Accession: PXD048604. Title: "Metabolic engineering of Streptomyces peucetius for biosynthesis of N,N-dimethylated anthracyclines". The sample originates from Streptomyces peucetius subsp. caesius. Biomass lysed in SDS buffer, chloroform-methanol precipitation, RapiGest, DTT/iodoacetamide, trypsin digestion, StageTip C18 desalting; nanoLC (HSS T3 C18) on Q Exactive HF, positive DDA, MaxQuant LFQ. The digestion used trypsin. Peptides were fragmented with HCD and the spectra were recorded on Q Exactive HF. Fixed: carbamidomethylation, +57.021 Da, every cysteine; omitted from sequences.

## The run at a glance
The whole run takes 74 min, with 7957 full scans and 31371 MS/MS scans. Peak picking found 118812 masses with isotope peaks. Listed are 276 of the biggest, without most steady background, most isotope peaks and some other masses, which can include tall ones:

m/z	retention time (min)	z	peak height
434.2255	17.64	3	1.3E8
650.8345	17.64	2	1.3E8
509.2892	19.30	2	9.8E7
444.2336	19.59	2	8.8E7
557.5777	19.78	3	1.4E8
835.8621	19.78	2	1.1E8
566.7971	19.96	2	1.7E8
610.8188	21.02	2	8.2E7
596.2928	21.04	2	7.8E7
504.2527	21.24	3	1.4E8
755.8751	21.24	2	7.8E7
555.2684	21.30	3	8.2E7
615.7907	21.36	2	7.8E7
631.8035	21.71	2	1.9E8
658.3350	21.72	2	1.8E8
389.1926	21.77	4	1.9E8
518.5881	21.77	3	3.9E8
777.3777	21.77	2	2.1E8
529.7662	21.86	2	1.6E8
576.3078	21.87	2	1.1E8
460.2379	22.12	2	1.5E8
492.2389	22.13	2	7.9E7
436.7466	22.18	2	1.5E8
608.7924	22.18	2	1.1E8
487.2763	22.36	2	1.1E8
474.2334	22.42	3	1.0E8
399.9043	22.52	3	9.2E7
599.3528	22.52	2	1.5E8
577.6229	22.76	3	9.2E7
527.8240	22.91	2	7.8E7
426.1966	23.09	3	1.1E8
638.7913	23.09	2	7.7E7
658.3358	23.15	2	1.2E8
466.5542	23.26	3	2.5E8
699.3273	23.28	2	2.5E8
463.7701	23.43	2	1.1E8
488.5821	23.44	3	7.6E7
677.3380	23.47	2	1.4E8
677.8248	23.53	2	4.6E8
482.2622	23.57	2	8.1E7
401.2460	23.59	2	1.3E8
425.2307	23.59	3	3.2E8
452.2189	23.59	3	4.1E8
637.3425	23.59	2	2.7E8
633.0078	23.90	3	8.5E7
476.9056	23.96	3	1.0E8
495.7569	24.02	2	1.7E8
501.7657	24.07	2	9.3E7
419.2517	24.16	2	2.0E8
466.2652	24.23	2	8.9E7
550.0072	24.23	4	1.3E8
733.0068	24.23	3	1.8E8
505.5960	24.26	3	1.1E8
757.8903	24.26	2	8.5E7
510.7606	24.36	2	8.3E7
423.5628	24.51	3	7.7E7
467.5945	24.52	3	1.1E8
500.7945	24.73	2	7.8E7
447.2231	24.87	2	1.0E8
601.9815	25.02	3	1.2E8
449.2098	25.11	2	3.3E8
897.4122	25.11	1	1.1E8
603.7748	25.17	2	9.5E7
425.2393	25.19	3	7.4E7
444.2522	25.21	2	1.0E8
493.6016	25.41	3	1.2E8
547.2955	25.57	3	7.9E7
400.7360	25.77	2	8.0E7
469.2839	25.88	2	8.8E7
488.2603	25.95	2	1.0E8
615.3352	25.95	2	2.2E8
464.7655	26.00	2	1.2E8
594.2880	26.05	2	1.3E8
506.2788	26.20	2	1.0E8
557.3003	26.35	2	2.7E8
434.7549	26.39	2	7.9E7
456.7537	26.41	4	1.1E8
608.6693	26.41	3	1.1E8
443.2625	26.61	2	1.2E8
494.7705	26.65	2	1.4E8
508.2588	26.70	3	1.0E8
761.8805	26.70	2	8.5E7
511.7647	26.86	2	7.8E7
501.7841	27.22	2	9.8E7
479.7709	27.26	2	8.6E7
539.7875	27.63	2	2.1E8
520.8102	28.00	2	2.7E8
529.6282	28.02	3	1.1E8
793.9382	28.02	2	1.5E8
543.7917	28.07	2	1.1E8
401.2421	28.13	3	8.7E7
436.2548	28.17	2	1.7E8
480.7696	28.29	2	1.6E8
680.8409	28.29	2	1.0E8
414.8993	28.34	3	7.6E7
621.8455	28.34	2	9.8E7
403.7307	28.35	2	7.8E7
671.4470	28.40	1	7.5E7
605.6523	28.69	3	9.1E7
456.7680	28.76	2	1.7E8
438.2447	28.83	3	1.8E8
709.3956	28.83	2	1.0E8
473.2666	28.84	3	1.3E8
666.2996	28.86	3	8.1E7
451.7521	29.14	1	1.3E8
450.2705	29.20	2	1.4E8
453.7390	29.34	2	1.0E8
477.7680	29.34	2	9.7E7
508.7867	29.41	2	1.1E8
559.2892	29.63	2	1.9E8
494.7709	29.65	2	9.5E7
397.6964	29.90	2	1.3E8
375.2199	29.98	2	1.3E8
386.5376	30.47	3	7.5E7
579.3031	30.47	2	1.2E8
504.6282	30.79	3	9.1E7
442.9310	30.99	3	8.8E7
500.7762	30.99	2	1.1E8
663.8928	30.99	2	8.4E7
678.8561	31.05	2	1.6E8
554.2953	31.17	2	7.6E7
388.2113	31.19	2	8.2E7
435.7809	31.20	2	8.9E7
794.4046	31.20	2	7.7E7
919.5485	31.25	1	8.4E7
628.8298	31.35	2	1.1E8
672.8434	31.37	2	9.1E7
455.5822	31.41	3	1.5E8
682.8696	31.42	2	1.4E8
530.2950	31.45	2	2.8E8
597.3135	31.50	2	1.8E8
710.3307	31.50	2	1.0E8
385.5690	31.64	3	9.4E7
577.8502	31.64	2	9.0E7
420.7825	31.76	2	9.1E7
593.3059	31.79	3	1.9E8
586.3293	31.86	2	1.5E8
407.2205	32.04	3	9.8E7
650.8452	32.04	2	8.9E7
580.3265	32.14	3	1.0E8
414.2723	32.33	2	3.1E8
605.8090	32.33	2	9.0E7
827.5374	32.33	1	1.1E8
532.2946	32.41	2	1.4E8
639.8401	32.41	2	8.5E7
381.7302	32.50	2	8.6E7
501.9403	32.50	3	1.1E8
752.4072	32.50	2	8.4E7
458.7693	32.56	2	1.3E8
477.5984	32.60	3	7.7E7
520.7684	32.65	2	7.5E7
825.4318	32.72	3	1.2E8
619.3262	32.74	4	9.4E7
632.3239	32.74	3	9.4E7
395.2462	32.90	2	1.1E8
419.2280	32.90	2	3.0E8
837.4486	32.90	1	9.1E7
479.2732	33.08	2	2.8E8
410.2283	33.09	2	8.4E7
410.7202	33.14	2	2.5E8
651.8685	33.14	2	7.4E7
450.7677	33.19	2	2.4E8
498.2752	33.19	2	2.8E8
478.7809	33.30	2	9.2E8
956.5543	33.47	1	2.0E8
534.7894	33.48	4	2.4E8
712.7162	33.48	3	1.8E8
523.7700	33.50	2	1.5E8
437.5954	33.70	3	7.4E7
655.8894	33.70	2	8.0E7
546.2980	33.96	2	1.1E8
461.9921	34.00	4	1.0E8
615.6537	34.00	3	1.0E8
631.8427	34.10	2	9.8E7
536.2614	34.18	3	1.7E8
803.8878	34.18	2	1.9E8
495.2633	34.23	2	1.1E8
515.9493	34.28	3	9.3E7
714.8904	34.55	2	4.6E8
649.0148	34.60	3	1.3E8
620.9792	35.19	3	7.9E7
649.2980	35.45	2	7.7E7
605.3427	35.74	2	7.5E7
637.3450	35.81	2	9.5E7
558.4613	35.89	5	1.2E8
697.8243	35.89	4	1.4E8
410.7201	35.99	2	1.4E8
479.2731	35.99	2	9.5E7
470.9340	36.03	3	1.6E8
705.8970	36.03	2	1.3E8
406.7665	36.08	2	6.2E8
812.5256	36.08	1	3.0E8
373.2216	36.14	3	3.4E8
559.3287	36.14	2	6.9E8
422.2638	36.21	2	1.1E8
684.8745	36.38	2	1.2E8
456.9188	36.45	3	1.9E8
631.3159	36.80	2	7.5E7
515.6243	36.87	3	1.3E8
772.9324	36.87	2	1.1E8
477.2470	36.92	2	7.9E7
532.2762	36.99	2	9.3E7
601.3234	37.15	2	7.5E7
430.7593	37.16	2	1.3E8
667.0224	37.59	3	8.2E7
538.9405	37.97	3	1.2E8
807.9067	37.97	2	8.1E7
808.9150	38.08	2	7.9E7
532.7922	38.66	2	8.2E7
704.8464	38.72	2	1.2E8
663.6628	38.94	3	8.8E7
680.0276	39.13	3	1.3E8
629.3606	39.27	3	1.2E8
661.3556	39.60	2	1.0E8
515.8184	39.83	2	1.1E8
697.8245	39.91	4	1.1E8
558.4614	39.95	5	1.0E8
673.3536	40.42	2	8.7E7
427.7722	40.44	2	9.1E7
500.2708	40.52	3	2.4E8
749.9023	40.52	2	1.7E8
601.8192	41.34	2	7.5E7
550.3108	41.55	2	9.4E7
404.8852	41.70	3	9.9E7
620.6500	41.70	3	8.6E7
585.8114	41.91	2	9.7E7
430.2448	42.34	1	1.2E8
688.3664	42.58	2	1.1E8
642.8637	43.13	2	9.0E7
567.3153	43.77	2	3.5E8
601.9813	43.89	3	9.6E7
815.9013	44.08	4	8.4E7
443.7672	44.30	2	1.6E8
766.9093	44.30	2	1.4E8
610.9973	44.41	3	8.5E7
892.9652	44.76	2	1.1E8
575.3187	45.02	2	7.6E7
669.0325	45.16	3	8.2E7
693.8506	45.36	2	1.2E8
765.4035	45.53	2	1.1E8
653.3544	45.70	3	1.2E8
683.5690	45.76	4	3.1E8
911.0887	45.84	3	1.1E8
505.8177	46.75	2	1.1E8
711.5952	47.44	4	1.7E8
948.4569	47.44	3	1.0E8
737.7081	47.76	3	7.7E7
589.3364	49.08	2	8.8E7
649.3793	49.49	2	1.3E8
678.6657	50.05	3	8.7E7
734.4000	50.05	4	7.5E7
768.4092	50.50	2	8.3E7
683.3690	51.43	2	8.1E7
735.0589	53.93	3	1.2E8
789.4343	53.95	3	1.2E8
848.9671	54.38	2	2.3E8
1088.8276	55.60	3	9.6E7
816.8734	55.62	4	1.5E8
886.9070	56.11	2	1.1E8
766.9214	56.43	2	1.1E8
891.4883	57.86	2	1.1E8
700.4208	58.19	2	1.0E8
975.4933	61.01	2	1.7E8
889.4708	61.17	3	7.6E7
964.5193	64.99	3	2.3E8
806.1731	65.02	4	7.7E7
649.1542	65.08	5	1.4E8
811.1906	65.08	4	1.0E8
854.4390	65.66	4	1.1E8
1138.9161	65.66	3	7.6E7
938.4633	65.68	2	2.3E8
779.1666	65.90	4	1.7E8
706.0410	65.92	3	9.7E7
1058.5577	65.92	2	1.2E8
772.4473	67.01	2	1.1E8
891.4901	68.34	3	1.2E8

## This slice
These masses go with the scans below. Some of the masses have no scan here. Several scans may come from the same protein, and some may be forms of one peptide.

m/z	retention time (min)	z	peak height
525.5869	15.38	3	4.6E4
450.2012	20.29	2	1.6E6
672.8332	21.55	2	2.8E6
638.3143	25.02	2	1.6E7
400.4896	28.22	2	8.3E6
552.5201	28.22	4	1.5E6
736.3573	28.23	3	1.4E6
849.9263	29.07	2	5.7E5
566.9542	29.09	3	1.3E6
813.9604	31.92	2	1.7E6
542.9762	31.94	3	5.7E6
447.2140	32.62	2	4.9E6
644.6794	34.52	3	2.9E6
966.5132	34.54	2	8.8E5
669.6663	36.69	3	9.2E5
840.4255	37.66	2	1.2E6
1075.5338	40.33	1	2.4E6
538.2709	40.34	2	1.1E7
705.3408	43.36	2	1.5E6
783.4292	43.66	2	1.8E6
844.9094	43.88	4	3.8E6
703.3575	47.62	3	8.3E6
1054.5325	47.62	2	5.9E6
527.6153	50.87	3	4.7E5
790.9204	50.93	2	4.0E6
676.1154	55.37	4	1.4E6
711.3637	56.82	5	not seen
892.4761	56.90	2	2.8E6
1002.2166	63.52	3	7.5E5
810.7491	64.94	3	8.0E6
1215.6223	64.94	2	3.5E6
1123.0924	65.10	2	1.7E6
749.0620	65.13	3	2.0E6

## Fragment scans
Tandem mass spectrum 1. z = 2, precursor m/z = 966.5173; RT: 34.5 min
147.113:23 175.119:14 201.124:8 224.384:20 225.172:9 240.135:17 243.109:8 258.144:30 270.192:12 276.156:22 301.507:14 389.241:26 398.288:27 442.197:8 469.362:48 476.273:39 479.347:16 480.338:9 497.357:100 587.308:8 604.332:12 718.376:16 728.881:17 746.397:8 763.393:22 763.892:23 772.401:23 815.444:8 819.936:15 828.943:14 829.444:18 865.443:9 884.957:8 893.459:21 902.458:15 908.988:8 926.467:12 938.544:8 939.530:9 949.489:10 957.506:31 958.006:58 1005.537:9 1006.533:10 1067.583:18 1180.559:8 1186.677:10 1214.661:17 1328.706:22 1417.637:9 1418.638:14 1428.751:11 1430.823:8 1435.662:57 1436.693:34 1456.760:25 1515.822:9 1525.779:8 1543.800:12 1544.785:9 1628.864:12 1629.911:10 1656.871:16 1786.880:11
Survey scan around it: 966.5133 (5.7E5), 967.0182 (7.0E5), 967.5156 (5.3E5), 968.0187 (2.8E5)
Fragment assignments: 147.113 = y1 +K | 276.156 = y2 +E | 389.241 = y3 +L | 476.273 = y4 +S | 604.332 = y5 +Q | 718.376 = y6 +N | 865.443 = y7 +F | 1180.559 = y10 +GEE | 1435.662 = y13 +PGT | 270.192 = b2 +RI | 398.288 = b3 +K | 497.357 = b4 +V | 938.544 = b9 | 1067.583 = b10 +E | 1214.661 = b11 +F | 1328.706 = b12 +N | 1456.760 = b13 +Q | 728.881 = b13(2+) | 1543.800 = b14 +S | 772.401 = b14(2+) | 1656.871 = b15 +L | 828.943 = b15(2+) | 893.459 = b16(2+) +E | 258.144 = y2-H2O | 587.308 = y5-NH3 | 1418.638 = y13-NH3 | 479.347 = b4-H2O | 480.338 = b4-NH3 | 1525.779 = b14-H2O | 763.393 = b14-H2O(2+) | 763.892 = b14-NH3(2+) | 819.936 = b15-H2O(2+) | 884.957 = b16-NH3(2+) | 469.362 = a4 | 957.506 = prec-H2O(2+) | 958.006 = prec-NH3(2+) | 201.124 = int SL | 243.109 = int NQ | 442.197 = int PGTGE | 829.444 = b15(2+) isotope
Candidate: RIKVPGTGEEFNQSLEK (99%)

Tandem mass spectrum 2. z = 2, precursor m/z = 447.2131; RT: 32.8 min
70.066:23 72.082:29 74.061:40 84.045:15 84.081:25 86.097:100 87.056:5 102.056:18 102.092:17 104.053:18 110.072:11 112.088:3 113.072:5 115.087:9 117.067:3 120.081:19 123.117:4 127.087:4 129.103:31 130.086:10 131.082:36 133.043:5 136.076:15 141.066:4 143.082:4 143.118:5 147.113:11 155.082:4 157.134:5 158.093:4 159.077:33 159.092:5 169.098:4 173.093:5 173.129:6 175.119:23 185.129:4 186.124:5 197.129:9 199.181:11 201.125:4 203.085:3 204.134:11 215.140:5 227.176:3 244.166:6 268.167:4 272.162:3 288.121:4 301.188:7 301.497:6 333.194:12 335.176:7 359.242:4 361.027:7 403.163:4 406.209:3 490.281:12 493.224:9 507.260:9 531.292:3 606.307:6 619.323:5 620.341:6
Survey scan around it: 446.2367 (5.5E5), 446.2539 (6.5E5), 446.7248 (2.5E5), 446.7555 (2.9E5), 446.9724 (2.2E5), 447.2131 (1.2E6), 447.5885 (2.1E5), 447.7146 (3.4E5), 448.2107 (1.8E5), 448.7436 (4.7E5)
Fragment assignments: 147.113 = y1 +K | 333.194 = y2 +W | 493.224 = y3 +C | 606.307 = y4 +L | 159.077 = b2 +TG | 288.121 = b3 +E | 129.103 = y1-H2O | 130.086 = y1-NH3 | 141.066 = b2-H2O | 74.061 = a1 | 131.082 = a2 | 403.163 = int ELC | 84.045 = imm(E-H2O) | 84.081 = imm(K-NH3) | 86.097 = imm(L/I) | 102.056 = imm(E) | 133.043 = imm(C(cam)) | 159.092 = imm(W)
Candidate: TGELCWK (99%)
Source protein: Threonine--tRNA ligase (thrS, A0ABY6I2I6)

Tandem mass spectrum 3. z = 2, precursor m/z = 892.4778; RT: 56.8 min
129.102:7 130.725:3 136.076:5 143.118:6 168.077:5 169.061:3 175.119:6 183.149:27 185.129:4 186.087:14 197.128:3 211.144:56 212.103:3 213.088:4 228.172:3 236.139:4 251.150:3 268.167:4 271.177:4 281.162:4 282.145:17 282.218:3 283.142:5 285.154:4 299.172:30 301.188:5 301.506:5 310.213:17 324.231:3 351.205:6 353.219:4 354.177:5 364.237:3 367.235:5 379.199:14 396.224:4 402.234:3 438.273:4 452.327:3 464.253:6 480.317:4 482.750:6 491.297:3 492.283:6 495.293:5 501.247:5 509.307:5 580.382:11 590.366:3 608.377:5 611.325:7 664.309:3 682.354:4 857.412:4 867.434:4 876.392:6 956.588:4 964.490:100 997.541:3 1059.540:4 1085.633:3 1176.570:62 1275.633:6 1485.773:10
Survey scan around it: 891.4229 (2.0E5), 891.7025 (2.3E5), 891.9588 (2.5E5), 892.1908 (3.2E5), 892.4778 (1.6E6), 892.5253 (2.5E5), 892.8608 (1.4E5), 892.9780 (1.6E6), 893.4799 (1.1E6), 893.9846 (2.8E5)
Fragment assignments: 301.188 = y3 +GPK | 464.253 = y4 +Y | 611.325 = y5 +F | 682.354 = y6 +A | 867.434 = y9 +GGA | 964.490 = y10 +P | 482.750 = y10(2+) | 1176.570 = y12 +PD | 1275.633 = y13 +V | 1485.773 = y15 +PL | 186.087 = b2 +QG | 299.172 = b3 +L | 396.224 = b4 +P | 509.307 = b5 +L | 608.377 = b6 +V | 129.102 = y1-H2O | 168.077 = b2-H2O | 169.061 = b2-NH3 | 281.162 = b3-H2O | 282.145 = b3-NH3 | 379.199 = b4-NH3 | 491.297 = b5-H2O | 492.283 = b5-NH3 | 590.366 = b6-H2O | 271.177 = a3 | 580.382 = a6 | 183.149 = int LP-CO | 197.128 = int VP | 211.144 = int LP | 212.103 = int PGG | 213.088 = int PD | 268.167 = int GLP | 283.142 = int PGGA | 310.213 = int PLV | 324.231 = int LPL | 354.177 = int PGGAA | 501.247 = int PGGAAF | 136.076 = imm(Y)
Candidate: QGLPLVPDPGGAAFYGPK (99%)
Source protein: Threonine--tRNA ligase (thrS, A0ABY6I2I6)

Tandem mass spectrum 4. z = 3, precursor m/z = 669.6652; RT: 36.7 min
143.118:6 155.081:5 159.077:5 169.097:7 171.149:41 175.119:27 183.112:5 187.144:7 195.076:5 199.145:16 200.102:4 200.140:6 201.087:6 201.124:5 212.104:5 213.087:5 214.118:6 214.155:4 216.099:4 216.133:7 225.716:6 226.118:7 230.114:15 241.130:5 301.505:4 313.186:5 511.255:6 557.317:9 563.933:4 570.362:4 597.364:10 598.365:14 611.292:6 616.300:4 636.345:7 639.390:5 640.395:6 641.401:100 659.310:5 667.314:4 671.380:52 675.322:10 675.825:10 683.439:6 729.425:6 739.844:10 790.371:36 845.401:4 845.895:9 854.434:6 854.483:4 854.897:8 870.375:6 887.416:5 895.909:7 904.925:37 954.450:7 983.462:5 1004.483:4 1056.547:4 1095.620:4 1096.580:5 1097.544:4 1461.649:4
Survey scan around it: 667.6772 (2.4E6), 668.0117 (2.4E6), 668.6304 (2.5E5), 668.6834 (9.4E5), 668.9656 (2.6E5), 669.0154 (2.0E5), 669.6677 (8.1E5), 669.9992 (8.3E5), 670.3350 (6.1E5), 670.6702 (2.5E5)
Fragment assignments: 175.119 = y1 +R | 511.255 = y8(2+) | 611.292 = y10(2+) +AE | 675.322 = y11(2+) +Q | 739.844 = y12(2+) +E | 790.371 = y13(2+) +T | 904.925 = y15(2+) +TQ | 954.450 = y16(2+) +V | 199.145 = b2 +VV | 659.310 = y5-NH3 | 1004.483 = y8-NH3 | 1461.649 = y12-NH3 | 845.401 = y14-H2O(2+) | 845.895 = y14-NH3(2+) | 895.909 = y15-H2O(2+) | 171.149 = a2 | 675.825 = y11(2+) isotope
Candidate: VVTQTEQAETMLEESRR (99%)

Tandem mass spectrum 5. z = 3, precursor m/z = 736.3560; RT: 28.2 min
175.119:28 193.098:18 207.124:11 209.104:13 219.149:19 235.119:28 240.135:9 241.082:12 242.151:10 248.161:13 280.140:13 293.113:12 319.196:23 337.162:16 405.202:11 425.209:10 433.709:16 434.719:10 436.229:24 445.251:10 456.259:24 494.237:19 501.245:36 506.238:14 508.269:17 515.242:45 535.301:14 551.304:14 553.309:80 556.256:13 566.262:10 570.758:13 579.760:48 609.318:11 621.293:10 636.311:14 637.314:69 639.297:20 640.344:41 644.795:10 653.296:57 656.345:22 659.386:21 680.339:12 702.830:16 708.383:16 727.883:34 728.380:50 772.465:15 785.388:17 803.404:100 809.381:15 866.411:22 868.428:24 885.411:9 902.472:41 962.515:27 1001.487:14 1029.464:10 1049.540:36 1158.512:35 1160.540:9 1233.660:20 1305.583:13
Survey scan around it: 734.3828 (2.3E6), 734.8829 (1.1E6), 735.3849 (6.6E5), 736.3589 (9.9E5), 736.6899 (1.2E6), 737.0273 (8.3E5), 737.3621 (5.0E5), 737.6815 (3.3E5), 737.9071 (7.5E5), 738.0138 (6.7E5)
Fragment assignments: 248.161 = y2 +TK | 319.196 = y3 +A | 456.259 = y4 +H | 553.309 = y5 +P | 640.344 = y6 +S | 803.404 = y7 +Y | 902.472 = y8 +V | 1049.540 = y9 +F | 551.304 = b4 | 680.339 = b5 +E | 809.381 = b6 +E | 405.202 = b6(2+) | 866.411 = b7 +G | 433.709 = b7(2+) | 1029.464 = b8 +Y | 515.242 = b8(2+) | 1158.512 = b9 +E | 579.760 = b9(2+) | 1305.583 = b10 +F | 653.296 = b10(2+) | 702.830 = b11(2+) +V | 535.301 = y5-H2O | 785.388 = y7-H2O | 506.238 = b8-H2O(2+) | 570.758 = b9-H2O(2+) | 644.795 = b10-NH3(2+) | 207.124 = int PH-CO | 209.104 = int HA | 235.119 = int PH | 293.113 = int YE
Candidate: KRHEEEGYEFVYSPHATK (99%)
Source protein: Threonine--tRNA ligase (thrS, A0ABY6I2I6)

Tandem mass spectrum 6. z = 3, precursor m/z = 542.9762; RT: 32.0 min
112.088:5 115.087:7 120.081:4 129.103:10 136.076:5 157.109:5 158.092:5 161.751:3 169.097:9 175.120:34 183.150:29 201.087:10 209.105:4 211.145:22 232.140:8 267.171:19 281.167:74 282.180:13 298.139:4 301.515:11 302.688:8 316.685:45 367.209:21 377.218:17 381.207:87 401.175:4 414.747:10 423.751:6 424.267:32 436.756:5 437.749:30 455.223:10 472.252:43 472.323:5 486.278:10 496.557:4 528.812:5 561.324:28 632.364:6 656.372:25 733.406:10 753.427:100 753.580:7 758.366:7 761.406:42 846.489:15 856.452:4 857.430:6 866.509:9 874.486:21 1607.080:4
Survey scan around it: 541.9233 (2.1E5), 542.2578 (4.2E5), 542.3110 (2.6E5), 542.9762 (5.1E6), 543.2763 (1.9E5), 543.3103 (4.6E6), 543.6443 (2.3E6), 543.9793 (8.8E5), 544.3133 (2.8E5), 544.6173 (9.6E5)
Fragment assignments: 175.120 = y1 +R | 472.252 = y4 +PAE | 656.372 = y6 +LA | 753.427 = y7 +P | 377.218 = y7(2+) | 866.509 = y8 +L | 424.267 = b4 | 561.324 = b5 +H | 281.167 = b5(2+) | 632.364 = b6 +A | 316.685 = b6(2+) | 761.406 = b7 +E | 381.207 = b7(2+) | 874.486 = b8 +L | 437.749 = b8(2+) | 486.278 = b9(2+) +P | 157.109 = y1-H2O | 158.092 = y1-NH3 | 455.223 = y4-NH3 | 733.406 = a7 | 169.097 = int AP | 183.150 = int LP-CO | 201.087 = int AE | 209.105 = int AH | 211.145 = int LP | 282.180 = int PLA | 298.139 = int PAE | 112.088 = imm(R-NH3)
Candidate: RPVAHAELPLAPAER (99%)

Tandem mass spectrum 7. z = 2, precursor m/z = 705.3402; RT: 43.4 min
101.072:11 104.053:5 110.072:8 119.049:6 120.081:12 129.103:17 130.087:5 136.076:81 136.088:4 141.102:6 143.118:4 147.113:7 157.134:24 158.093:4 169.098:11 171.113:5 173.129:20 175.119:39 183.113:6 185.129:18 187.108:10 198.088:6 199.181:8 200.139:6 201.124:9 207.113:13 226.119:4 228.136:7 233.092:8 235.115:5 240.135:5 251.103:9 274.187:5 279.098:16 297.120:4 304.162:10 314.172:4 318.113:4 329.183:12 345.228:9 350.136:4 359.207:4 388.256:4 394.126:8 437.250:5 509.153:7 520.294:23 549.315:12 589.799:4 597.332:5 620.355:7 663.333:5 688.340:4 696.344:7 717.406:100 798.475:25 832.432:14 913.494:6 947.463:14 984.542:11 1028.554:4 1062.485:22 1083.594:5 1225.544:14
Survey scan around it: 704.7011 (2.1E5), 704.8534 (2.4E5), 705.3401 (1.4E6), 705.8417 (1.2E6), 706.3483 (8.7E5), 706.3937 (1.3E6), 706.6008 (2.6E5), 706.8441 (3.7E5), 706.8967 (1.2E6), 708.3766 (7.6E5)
Fragment assignments: 175.119 = y1 +R | 274.187 = y2 +V | 345.228 = y3 +A | 549.315 = y5 +GF | 620.355 = y6 +A | 717.406 = y7 +P | 359.207 = y7(2+) | 832.432 = y8 +D | 947.463 = y9 +D | 1062.485 = y10 +D | 1225.544 = y11 +Y | 185.129 = b2 +LA | 158.093 = y1-NH3 | 157.134 = a2 | 696.344 = prec-H2O(2+) | 141.102 = int PA-CO | 143.118 = int AV-CO | 169.098 = int PA | 171.113 = int AV | 226.119 = int PAG | 251.103 = int YD-CO | 279.098 = int YD | 350.136 = int AYD | 394.126 = int YDD | 509.153 = int YDDD | 120.081 = imm(F) | 136.076 = imm(Y)
Candidate: LAYDDDPAGFAVR (99%)

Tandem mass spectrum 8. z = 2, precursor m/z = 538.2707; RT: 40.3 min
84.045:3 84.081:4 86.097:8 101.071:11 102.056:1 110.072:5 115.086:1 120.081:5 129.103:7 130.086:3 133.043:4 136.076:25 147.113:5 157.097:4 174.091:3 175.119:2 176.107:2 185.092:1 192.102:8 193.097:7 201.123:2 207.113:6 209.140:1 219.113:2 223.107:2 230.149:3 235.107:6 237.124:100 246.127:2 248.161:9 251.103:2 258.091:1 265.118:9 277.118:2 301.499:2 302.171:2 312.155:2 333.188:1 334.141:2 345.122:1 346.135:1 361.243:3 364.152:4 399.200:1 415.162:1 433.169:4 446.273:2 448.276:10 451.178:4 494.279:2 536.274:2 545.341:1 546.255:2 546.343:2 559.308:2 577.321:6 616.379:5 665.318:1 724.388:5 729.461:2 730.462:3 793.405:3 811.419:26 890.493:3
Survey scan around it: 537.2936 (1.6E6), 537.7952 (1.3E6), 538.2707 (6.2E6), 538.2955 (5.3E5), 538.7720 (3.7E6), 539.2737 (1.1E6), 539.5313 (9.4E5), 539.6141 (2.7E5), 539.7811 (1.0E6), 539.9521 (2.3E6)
Fragment assignments: 147.113 = y1 +K | 248.161 = y2 +T | 361.243 = y3 +L | 448.276 = y4 +S | 577.321 = y5 +E | 724.388 = y6 +F | 811.419 = y7 +S | 265.118 = b2 +TY | 129.103 = y1-H2O | 130.086 = y1-NH3 | 230.149 = y2-H2O | 559.308 = y5-H2O | 793.405 = y7-H2O | 334.141 = b3-H2O | 237.124 = a2 | 201.123 = int SL | 207.113 = int SF-CO | 223.107 = int YS-CO | 235.107 = int SF | 251.103 = int YS | 277.118 = int FE | 302.171 = int SLT | 364.152 = int SFE | 84.045 = imm(E-H2O) | 84.081 = imm(K-NH3) | 86.097 = imm(L/I) | 102.056 = imm(E) | 120.081 = imm(F) | 136.076 = imm(Y)
Candidate: TYSFESLTK (99%)

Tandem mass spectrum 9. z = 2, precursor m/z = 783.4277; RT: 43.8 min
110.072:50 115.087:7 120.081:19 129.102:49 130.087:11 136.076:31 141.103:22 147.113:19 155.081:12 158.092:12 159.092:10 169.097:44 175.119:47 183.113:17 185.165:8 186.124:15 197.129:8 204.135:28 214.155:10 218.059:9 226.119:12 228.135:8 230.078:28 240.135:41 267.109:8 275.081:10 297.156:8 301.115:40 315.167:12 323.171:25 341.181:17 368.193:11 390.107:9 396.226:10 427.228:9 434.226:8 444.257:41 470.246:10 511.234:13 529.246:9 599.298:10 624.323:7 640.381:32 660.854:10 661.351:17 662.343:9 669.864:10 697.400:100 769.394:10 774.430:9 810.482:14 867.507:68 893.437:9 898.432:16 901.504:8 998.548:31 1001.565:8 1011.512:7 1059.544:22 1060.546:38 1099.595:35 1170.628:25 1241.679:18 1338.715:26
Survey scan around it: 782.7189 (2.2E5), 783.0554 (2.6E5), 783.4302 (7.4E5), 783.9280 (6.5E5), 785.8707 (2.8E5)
Fragment assignments: 175.119 = y1 +R | 444.257 = y4 +PAT | 640.381 = y6 +PV | 697.400 = y7 +G | 810.482 = y8 +I | 867.507 = y9 +G | 998.548 = y10 +M | 1099.595 = y11 +T | 1170.628 = y12 +A | 1241.679 = y13 +A | 1338.715 = y14 +P | 669.864 = y14(2+) | 228.135 = b3 +AGV | 396.226 = b5 +PA | 158.092 = y1-NH3 | 427.228 = y4-NH3 | 660.854 = y14-H2O(2+) | 661.351 = y14-NH3(2+) | 774.430 = prec-H2O(2+) | 141.103 = int PA-CO | 155.081 = int GP | 169.097 = int PA | 197.129 = int VP | 240.135 = int PAA | 341.181 = int PAAT | 529.246 = int PAATMG
Candidate: AGVPAATMGIGPVPATR (99%)

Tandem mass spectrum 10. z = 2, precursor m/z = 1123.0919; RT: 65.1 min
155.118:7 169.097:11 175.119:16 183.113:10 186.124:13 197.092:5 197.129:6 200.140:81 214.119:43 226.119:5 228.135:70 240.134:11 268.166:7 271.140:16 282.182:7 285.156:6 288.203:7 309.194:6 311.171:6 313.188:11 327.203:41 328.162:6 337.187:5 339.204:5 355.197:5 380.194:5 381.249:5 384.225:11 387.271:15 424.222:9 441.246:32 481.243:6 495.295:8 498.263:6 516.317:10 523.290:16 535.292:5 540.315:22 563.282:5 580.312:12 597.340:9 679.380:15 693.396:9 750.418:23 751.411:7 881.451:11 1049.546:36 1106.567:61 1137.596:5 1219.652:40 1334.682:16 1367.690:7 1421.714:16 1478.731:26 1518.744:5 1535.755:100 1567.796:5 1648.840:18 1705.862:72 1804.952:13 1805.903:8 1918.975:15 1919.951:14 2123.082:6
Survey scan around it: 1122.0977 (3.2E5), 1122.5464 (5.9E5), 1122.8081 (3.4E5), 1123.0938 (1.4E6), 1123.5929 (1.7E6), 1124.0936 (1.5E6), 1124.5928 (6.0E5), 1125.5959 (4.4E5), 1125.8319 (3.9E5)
Fragment assignments: 175.119 = y1 +R | 288.203 = y2 +L | 387.271 = y3 +V | 516.317 = y4 +E | 679.380 = y5 +Y | 750.418 = y6 +A | 881.451 = y7 +M | 1049.546 = y9 +PA | 1106.567 = y10 +G | 1219.652 = y11 +L | 1334.682 = y12 +D | 1421.714 = y13 +S | 1478.731 = y14 +G | 1535.755 = y15 +G | 1648.840 = y16 +I | 1705.862 = y17 +G | 1918.975 = y19 +NV | 228.135 = b2 +NI | 327.203 = b3 +V | 441.246 = b4 +N | 540.315 = b5 +V | 597.340 = b6 +G | 309.194 = b3-H2O | 424.222 = b4-NH3 | 523.290 = b5-NH3 | 580.312 = b6-NH3 | 693.396 = b7-NH3 | 200.140 = a2 | 169.097 = int PA | 186.124 = int VN-CO | 214.119 = int VN | 226.119 = int GPA | 268.166 = int LGP | 271.140 = int NVG | 285.156 = int GIGG | 313.188 = int VNV | 339.204 = int LGPA | 384.225 = int NVGI
Candidate: NIVNVGIGGSDLGPAMAYEVLR (99%)

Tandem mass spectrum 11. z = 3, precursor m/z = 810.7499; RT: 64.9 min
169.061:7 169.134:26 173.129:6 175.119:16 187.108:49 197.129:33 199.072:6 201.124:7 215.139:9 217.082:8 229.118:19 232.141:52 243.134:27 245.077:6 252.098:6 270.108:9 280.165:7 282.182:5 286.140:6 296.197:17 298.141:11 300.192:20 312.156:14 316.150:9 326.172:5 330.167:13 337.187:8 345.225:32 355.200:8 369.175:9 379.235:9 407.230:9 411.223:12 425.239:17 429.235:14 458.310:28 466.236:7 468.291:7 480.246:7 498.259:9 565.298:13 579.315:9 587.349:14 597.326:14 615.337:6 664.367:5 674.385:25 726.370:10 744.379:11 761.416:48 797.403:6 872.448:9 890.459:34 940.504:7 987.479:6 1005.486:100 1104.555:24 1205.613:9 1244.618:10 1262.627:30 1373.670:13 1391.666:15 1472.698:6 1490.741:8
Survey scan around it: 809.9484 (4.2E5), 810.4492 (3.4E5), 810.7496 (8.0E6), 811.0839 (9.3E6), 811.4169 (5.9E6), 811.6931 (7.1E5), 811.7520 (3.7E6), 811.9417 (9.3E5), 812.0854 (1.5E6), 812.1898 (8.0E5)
Fragment assignments: 175.119 = y1 +R | 232.141 = y2 +G | 345.225 = y3 +I | 458.310 = y4 +I | 587.349 = y5 +E | 674.385 = y6 +S | 761.416 = y7 +S | 890.459 = y8 +E | 1005.486 = y9 +D | 1104.555 = y10 +V | 1205.613 = y11 +T | 1262.627 = y12 +G | 1391.666 = y13 +E | 1490.741 = y14 +V | 187.108 = b2 +SV | 300.192 = b3 +L | 429.235 = b4 +E | 615.337 = b6 +SV | 744.379 = b7 +E | 940.504 = b9 +PV | 872.448 = y8-H2O | 987.479 = y9-H2O | 1244.618 = y12-H2O | 282.182 = b3-H2O | 411.223 = b4-H2O | 498.259 = b5-H2O | 597.326 = b6-H2O | 726.370 = b7-H2O | 169.134 = int PV-CO | 173.129 = int TV-CO | 197.129 = int PV | 199.072 = int ES-H2O | 201.124 = int TV | 215.139 = int LE-CO | 217.082 = int ES | 229.118 = int VE | 243.134 = int LE | 245.077 = int DE | 286.140 = int VEG | 296.197 = int PVV | 298.141 = int ESV-H2O | 312.156 = int LES-H2O | 316.150 = int ESV | 326.172 = int VEP | 330.167 = int LES | 425.239 = int VEPV
Candidate: SVLESVEPVVEGTVDESSEIIGR (99%)

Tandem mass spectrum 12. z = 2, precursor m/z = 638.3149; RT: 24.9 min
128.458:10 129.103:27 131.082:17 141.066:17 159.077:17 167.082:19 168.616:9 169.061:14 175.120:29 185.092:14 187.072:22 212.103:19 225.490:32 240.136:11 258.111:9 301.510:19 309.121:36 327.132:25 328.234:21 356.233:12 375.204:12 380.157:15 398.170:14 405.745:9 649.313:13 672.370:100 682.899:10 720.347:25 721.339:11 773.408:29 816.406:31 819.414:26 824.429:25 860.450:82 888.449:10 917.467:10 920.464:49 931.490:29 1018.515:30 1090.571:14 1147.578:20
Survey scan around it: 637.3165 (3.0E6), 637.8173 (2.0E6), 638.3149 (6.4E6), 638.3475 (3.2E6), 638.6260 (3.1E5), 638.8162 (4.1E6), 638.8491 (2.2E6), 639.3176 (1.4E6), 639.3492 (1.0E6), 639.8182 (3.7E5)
Fragment assignments: 175.120 = y1 +R | 375.204 = y3 +AE | 672.370 = y6 +PSL | 773.408 = y7 +T | 860.450 = y8 +S | 931.490 = y9 +A | 1018.515 = y10 +S | 187.072 = b2 +EG | 258.111 = b3 +A | 169.061 = b2-H2O | 327.132 = b4-H2O | 398.170 = b5-H2O | 159.077 = a2 | 167.082 = int PS-H2O | 185.092 = int PS
Candidate: EGASASTPSLAER (99%)

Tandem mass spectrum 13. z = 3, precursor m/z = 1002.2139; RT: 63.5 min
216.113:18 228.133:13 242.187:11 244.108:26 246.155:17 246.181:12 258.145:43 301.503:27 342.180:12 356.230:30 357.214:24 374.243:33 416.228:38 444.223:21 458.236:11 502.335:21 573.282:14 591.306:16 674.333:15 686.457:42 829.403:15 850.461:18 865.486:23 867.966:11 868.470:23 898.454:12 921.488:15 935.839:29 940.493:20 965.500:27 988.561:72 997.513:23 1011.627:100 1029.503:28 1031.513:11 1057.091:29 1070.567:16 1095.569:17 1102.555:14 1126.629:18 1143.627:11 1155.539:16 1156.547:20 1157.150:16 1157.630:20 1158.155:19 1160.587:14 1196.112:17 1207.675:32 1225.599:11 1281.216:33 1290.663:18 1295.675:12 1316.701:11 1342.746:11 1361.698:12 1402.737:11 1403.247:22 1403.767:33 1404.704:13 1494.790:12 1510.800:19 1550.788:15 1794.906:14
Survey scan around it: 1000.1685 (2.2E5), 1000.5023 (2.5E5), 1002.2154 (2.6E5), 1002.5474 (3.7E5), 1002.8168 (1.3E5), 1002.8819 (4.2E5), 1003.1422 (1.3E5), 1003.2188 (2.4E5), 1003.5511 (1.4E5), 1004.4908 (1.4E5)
Fragment assignments: nothing assigned
Candidate: no peptide assigned

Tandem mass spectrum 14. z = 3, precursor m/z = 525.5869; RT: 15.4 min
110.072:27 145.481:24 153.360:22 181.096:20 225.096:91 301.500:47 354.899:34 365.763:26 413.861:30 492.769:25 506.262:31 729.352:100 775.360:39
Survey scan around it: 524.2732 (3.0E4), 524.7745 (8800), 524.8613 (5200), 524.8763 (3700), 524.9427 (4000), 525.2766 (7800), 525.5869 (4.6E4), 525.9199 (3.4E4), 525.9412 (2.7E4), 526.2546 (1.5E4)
Fragment assignments: 506.262 = y4 | 775.360 = y7 +PGD | 729.352 = b6 | 110.072 = imm(H)
Candidate: RLETNDAPGDHHGR (60%); alternatively something else (40%)

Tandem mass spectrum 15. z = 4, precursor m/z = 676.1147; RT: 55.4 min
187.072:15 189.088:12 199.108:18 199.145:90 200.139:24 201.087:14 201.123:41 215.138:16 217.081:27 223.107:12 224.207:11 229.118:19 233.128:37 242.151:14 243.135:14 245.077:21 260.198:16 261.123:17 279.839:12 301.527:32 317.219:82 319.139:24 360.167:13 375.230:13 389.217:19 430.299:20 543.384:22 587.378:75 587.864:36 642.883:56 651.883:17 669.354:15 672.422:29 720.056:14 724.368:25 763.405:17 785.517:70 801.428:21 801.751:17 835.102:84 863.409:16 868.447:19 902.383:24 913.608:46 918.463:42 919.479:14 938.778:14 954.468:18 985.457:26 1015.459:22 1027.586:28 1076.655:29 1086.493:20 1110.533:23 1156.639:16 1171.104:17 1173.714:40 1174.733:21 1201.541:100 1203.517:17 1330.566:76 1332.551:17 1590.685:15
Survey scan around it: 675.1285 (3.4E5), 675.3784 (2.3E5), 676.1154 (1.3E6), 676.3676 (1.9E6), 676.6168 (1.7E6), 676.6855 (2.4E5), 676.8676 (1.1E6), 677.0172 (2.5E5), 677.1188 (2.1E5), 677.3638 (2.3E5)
Fragment assignments: 260.198 = y2 +LK | 317.219 = y3 +G | 430.299 = y4 +I | 543.384 = y5 +L | 672.422 = y6 +E | 785.517 = y7 +L | 913.608 = y8 +K | 1076.655 = y9 +Y | 1173.714 = y10 +P | 651.883 = y11(2+) +E | 720.056 = y19(3+) | 801.428 = y21(3+) +DE | 835.102 = y22(3+) +T | 199.145 = b2 +VV | 642.883 = y11-H2O(2+) | 954.468 = b9-NH3 | 389.217 = int PYK
Candidate: VVTDEAAREELADEPYKLELIGLK (50%); alternatively VVTDEAAREELADEPYKLELIGIK (50%)
These differ only by I and L, which have the same mass.
Source protein: Threonine--tRNA ligase (thrS, A0ABY6I2I6)

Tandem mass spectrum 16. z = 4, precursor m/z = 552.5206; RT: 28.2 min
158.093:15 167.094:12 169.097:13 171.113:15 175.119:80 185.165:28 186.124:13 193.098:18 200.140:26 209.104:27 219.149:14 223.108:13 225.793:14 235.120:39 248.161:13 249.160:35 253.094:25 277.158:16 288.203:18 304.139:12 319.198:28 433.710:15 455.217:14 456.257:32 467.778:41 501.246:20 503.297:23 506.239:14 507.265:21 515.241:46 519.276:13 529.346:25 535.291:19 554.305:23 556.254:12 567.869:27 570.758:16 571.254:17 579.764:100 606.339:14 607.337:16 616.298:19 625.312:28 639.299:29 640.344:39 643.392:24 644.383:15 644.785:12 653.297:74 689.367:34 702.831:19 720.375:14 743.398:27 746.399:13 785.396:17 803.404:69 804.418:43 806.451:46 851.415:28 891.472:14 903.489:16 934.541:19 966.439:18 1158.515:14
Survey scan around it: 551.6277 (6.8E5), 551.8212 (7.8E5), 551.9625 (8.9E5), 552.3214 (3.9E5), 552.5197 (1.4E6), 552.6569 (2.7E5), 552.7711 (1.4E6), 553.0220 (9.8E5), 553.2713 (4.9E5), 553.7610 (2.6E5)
The same neutral mass as scan 5, in a different charge state and at about the same time. Shared peaks include that scan's b9(2+), b10(2+), b11(2+), y2, y3, y4, y6 and y7.
Fragment assignments: 248.161 = y2 +TK | 319.198 = y3 +A | 456.257 = y4 +H | 277.158 = y5(2+) +P | 640.344 = y6 +S | 803.404 = y7 +Y | 433.710 = b7(2+) | 515.241 = b8(2+) +Y | 1158.515 = b9 +E | 579.764 = b9(2+) | 653.297 = b10(2+) +F | 702.831 = b11(2+) +V | 785.396 = y7-H2O | 506.239 = b8-H2O(2+) | 570.758 = b9-H2O(2+) | 571.254 = b9-NH3(2+) | 644.785 = b10-NH3(2+)
Candidate: KRHEEEGYEFVYSPHATK (99%)
Source protein: Threonine--tRNA ligase (thrS, A0ABY6I2I6)

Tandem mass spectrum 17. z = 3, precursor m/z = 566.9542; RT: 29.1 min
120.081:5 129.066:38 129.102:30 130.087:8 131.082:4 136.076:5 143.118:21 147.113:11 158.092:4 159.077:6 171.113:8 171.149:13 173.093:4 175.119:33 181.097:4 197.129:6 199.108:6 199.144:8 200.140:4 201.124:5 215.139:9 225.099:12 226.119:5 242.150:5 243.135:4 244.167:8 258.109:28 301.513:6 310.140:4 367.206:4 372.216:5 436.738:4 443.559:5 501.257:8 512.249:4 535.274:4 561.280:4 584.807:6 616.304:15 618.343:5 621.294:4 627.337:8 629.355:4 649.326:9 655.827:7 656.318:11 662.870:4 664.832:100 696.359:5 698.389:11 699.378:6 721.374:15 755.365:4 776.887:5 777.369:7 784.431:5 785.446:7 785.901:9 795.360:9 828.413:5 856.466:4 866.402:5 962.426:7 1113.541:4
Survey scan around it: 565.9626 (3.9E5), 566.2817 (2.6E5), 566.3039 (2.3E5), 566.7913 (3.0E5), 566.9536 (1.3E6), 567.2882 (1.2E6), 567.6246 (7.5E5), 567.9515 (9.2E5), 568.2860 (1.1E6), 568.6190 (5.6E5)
Fragment assignments: 175.119 = y1 +R | 372.216 = y6(2+) | 436.738 = y7(2+) +E | 501.257 = y8(2+) +E | 616.304 = y10(2+) +TE | 664.832 = y11(2+) +P | 721.374 = y12(2+) +L | 785.901 = y13(2+) +E | 129.066 = b2 +GA | 258.109 = b3 +E | 158.092 = y1-NH3 | 627.337 = y5-NH3 | 1113.541 = y9-NH3 | 655.827 = y11-H2O(2+) | 656.318 = y11-NH3(2+) | 776.887 = y13-H2O(2+) | 561.280 = prec-NH3(3+) | 143.118 = int VA-CO | 171.113 = int VA | 181.097 = int PT-H2O | 199.108 = int PT | 215.139 = int EL-CO | 243.135 = int EL
Candidate: GAELPTEEEVAQNRR (99%)
Probable second peptide in the scan: ERPEPADAVEVASRPEPQER, 4+, precursor 566.28. Ions: 512.249 = b4 | 755.365 = y6 | 795.360 = b7 | 866.402 = b8

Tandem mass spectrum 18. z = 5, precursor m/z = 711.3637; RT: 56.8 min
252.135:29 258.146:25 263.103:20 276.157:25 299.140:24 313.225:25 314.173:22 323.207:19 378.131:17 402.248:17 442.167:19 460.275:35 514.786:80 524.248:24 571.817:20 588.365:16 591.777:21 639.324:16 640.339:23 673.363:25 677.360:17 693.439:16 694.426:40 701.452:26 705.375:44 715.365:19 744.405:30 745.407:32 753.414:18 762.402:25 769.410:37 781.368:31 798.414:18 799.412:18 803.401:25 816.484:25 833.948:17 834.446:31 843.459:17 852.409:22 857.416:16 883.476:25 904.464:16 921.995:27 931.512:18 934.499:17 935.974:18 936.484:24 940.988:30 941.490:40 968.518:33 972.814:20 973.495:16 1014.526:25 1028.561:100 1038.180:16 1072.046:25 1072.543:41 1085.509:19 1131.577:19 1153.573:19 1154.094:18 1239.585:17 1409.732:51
Fragment assignments: 276.157 = y2 +EK | 460.275 = y4 +AI | 588.365 = y5 +K | 701.452 = y6 +L | 816.484 = y7 +D | 931.512 = y8 +D | 1028.561 = y9 +P | 514.786 = y9(2+) | 1409.732 = y12 +PFH | 705.375 = y12(2+) | 769.410 = y13(2+) +K | 833.948 = y14(2+) +E | 883.476 = y15(2+) +V | 940.988 = y16(2+) +D | 1014.526 = y17(2+) +F | 1072.046 = y18(2+) +D | 1153.573 = y19(2+) +Y | 972.814 = y24(3+) | 1038.180 = y26(3+) +PV | 258.146 = y2-H2O | 323.207 = b4-H2O | 252.135 = int GPP | 263.103 = int DF | 313.225 = int LKA | 314.173 = int AIE | 378.131 = int DFD | 834.446 = y14(2+) isotope | 941.490 = y16(2+) isotope | 1072.543 = y18(2+) isotope
Candidate: LGIGPPVKDGFYYDFDVEKPFHPDDLKAIEK as its M+3 isotope (90%)
Source protein: Threonine--tRNA ligase (thrS, A0ABY6I2I6)

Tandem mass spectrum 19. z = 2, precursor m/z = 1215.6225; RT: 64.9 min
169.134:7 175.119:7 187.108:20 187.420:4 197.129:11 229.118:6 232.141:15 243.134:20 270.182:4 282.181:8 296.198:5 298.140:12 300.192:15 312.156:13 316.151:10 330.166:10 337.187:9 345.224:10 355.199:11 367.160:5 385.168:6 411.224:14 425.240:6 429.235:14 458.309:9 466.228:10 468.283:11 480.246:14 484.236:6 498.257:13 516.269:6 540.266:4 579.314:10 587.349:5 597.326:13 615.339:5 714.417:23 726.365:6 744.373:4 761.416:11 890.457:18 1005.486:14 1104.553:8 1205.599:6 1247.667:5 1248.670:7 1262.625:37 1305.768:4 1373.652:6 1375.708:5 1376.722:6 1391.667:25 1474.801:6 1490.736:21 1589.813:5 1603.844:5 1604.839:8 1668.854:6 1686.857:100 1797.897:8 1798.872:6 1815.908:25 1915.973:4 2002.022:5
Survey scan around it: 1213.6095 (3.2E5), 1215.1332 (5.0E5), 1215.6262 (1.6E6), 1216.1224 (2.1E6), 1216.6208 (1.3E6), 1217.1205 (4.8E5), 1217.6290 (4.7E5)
The same neutral mass as scan 11, at another charge and at about the same time. The peaks in common include that scan's y7, y8, y9, y10, y11, y12, y13 and y14.
Fragment assignments: 175.119 = y1 +R | 232.141 = y2 +G | 345.224 = y3 +I | 458.309 = y4 +I | 587.349 = y5 +E | 761.416 = y7 +SS | 890.457 = y8 +E | 1005.486 = y9 +D | 1104.553 = y10 +V | 1205.599 = y11 +T | 1262.625 = y12 +G | 1391.667 = y13 +E | 1490.736 = y14 +V | 1589.813 = y15 +V | 1686.857 = y16 +P | 1815.908 = y17 +E | 187.108 = b2 +SV | 300.192 = b3 +L | 429.235 = b4 +E | 516.269 = b5 +S | 615.339 = b6 +V | 744.373 = b7 +E | 1373.652 = y13-H2O | 1668.854 = y16-H2O | 1797.897 = y17-H2O | 1798.872 = y17-NH3 | 282.181 = b3-H2O | 411.224 = b4-H2O | 498.257 = b5-H2O | 597.326 = b6-H2O | 726.365 = b7-H2O | 169.134 = int PV-CO | 197.129 = int PV | 229.118 = int VE | 243.134 = int LE | 296.198 = int PVV | 298.140 = int ESV-H2O | 312.156 = int LES-H2O | 316.151 = int ESV | 330.166 = int LES | 425.240 = int VEPV
Candidate: SVLESVEPVVEGTVDESSEIIGR (99%)

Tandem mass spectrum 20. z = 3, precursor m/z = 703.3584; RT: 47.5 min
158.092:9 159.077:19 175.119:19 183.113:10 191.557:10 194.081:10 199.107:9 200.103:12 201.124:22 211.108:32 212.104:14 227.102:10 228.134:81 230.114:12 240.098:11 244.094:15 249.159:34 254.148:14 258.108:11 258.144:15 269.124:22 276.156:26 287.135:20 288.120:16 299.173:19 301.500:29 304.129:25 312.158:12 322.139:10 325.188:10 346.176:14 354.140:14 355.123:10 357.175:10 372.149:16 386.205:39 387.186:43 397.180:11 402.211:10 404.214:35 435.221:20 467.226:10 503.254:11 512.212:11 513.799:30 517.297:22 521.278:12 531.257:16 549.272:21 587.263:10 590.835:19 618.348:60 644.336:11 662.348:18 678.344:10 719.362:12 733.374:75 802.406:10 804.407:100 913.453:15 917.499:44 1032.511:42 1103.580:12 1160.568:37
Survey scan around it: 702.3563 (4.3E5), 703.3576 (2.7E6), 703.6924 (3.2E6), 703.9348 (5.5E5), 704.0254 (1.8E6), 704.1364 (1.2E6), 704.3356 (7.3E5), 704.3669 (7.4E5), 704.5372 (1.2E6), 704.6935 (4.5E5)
Fragment assignments: 276.156 = y2 +EK | 404.214 = y3 +Q | 517.297 = y4 +L | 618.348 = y5 +T | 733.374 = y6 +D | 804.407 = y7 +A | 917.499 = y8 +L | 1032.511 = y9 +D | 1103.580 = y10 +A | 1160.568 = y11 +G | 228.134 = b2 +VQ | 299.173 = b3 +A | 386.205 = b4 +S | 549.272 = b5 +Y | 662.348 = b6 +I | 719.362 = b7 +G | 258.144 = y2-H2O | 387.186 = y3-NH3 | 211.108 = b2-NH3 | 531.257 = b5-H2O | 644.336 = b6-H2O | 802.406 = b8-H2O | 159.077 = int AS | 200.103 = int QA | 212.104 = int TQ-H2O | 230.114 = int TQ | 240.098 = int QE-H2O | 244.094 = int GAD | 258.108 = int QE | 269.124 = int QAS-H2O | 287.135 = int QAS | 288.120 = int ADT | 304.129 = int ASY-H2O | 322.139 = int ASY | 357.175 = int GADL | 372.149 = int QGAD | 435.221 = int ASYI
Candidate: VQASYIGTQGADLADTLQEK (99%)

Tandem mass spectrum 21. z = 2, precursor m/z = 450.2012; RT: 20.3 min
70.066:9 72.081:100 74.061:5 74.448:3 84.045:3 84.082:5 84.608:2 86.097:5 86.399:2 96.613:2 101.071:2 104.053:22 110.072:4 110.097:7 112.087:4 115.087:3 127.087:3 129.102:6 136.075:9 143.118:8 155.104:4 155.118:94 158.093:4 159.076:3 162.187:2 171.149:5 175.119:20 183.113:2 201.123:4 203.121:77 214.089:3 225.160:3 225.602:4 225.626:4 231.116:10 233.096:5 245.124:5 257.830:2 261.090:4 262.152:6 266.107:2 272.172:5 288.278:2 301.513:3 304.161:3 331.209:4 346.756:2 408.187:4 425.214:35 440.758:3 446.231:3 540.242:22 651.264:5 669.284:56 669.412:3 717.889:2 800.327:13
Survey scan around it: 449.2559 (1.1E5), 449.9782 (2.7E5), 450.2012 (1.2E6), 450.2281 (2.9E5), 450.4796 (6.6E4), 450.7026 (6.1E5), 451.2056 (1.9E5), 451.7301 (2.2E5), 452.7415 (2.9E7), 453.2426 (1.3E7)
Fragment assignments: 175.119 = y1 +R | 262.152 = y2 +S | 425.214 = y3 +Y | 540.242 = y4 +D | 669.284 = y5 +E | 800.327 = y6 +M | 231.116 = b2 +VM | 158.093 = y1-NH3 | 245.124 = y2-NH3 | 408.187 = y3-NH3 | 203.121 = a2 | 233.096 = int ME-CO | 261.090 = int ME | 72.081 = imm(V) | 84.045 = imm(E-H2O) | 104.053 = imm(M) | 112.087 = imm(R-NH3) | 136.075 = imm(Y)
Candidate: VMEDYSR (99%)
Source protein: Threonine--tRNA ligase (thrS, A0ABY6I2I6)

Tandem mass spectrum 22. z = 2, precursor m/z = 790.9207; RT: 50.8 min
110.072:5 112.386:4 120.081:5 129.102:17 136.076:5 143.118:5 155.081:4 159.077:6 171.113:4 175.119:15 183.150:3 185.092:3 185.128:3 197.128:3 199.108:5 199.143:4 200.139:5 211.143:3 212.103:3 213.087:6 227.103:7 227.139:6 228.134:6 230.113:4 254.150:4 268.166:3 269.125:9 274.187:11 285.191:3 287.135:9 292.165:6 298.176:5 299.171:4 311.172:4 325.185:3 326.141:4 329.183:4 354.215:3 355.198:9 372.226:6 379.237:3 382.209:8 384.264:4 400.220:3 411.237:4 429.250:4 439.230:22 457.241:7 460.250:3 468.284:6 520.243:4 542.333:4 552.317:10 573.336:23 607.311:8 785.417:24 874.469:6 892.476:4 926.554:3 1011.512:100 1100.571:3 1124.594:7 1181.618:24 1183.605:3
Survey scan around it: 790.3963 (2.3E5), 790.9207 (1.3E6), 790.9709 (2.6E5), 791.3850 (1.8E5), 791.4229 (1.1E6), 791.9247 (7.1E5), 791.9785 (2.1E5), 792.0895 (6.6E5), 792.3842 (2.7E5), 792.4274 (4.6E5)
Fragment assignments: 175.119 = y1 +R | 274.187 = y2 +V | 460.250 = y4 +GE | 573.336 = y5 +L | 785.417 = y7 +PD | 1011.512 = y9 +PE | 1124.594 = y10 +L | 1181.618 = y11 +G | 159.077 = b2 +SA | 230.113 = b3 +A | 287.135 = b4 +G | 400.220 = b5 +L | 457.241 = b6 +G | 212.103 = b3-H2O | 269.125 = b4-H2O | 382.209 = b5-H2O | 439.230 = b6-H2O | 552.317 = b7-H2O | 372.226 = a5 | 143.118 = int GL-CO | 171.113 = int GL | 183.150 = int LP-CO | 185.092 = int PD-CO | 199.108 = int PE-CO | 211.143 = int LP | 213.087 = int PD | 227.103 = int PE | 228.134 = int GLG | 268.166 = int GLP | 299.171 = int AGLG
Candidate: SAAGLGLPEPDLGEVR (99%)

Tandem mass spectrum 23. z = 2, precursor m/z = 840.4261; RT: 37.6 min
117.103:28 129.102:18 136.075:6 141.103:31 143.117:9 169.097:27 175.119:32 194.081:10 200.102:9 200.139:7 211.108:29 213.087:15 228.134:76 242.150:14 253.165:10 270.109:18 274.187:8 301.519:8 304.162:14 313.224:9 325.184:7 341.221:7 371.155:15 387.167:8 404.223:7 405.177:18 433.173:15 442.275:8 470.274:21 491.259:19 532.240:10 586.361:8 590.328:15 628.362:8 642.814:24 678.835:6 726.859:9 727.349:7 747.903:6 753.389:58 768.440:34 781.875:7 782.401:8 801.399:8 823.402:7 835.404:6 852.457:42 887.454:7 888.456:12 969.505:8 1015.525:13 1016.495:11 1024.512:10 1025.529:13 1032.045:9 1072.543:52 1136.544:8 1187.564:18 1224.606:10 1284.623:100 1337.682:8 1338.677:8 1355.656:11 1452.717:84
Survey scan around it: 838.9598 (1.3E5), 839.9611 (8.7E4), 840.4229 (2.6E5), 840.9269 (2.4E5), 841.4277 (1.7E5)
Fragment assignments: 175.119 = y1 +R | 404.223 = y4 +AGT | 491.259 = y5 +S | 590.328 = y6 +V | 753.389 = y7 +Y | 852.457 = y8 +V | 1015.525 = y9 +Y | 1072.543 = y10 +G | 1187.564 = y11 +D | 1284.623 = y12 +P | 642.814 = y12(2+) | 1355.656 = y13 +A | 1452.717 = y14 +P | 726.859 = y14(2+) | 228.134 = b2 +VQ | 325.184 = b3 +P | 781.875 = y15-H2O(2+) | 211.108 = b2-NH3 | 200.139 = a2 | 141.103 = int PA-CO | 169.097 = int PA | 213.087 = int PD | 270.109 = int PDG | 433.173 = int PDGY | 532.240 = int PDGYV | 136.075 = imm(Y)
Candidate: VQPAPDGYVYVSAGTR (99%)

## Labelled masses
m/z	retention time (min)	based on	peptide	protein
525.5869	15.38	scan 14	RLETNDAPGDHHGR (uncertain)	-
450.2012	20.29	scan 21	VMEDYSR	thrS
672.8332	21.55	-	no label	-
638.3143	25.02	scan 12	EGASASTPSLAER	-
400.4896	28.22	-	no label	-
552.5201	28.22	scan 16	KRHEEEGYEFVYSPHATK	thrS
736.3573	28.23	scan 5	KRHEEEGYEFVYSPHATK	thrS
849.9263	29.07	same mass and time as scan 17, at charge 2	GAELPTEEEVAQNRR	-
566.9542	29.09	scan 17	GAELPTEEEVAQNRR	-
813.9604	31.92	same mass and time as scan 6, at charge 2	RPVAHAELPLAPAER	-
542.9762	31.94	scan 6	RPVAHAELPLAPAER	-
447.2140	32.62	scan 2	TGELCWK	thrS
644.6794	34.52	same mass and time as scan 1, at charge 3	RIKVPGTGEEFNQSLEK	-
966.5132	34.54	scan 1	RIKVPGTGEEFNQSLEK	-
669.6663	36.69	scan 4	VVTQTEQAETMLEESRR	-
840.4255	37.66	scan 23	VQPAPDGYVYVSAGTR	-
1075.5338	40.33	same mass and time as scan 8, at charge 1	TYSFESLTK	-
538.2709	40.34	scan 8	TYSFESLTK	-
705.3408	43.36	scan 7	LAYDDDPAGFAVR	-
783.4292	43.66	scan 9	AGVPAATMGIGPVPATR	-
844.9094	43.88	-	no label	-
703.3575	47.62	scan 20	VQASYIGTQGADLADTLQEK	-
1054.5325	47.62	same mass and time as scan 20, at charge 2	VQASYIGTQGADLADTLQEK	-
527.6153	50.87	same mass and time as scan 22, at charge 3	SAAGLGLPEPDLGEVR	-
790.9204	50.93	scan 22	SAAGLGLPEPDLGEVR	-
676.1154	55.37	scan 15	VVTDEAAREELADEPYKLELIGLK (I or L uncertain)	thrS
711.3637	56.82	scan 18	LGIGPPVKDGFYYDFDVEKPFHPDDLKAIEK as its M+3 isotope	thrS
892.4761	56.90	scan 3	QGLPLVPDPGGAAFYGPK	thrS
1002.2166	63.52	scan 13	no label	-
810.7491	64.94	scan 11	SVLESVEPVVEGTVDESSEIIGR	-
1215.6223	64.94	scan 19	SVLESVEPVVEGTVDESSEIIGR	-
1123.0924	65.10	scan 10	NIVNVGIGGSDLGPAMAYEVLR	-
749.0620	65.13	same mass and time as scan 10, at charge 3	NIVNVGIGGSDLGPAMAYEVLR	-

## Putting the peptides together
- Scans 2, 3, 5, 15, 16, 18 and 21: 6 peptides of Threonine--tRNA ligase (thrS, A0ABY6I2I6). These scans cover residues 91-121, 137-160, 188-194, 292-316 and 467-484 of its 657 residues.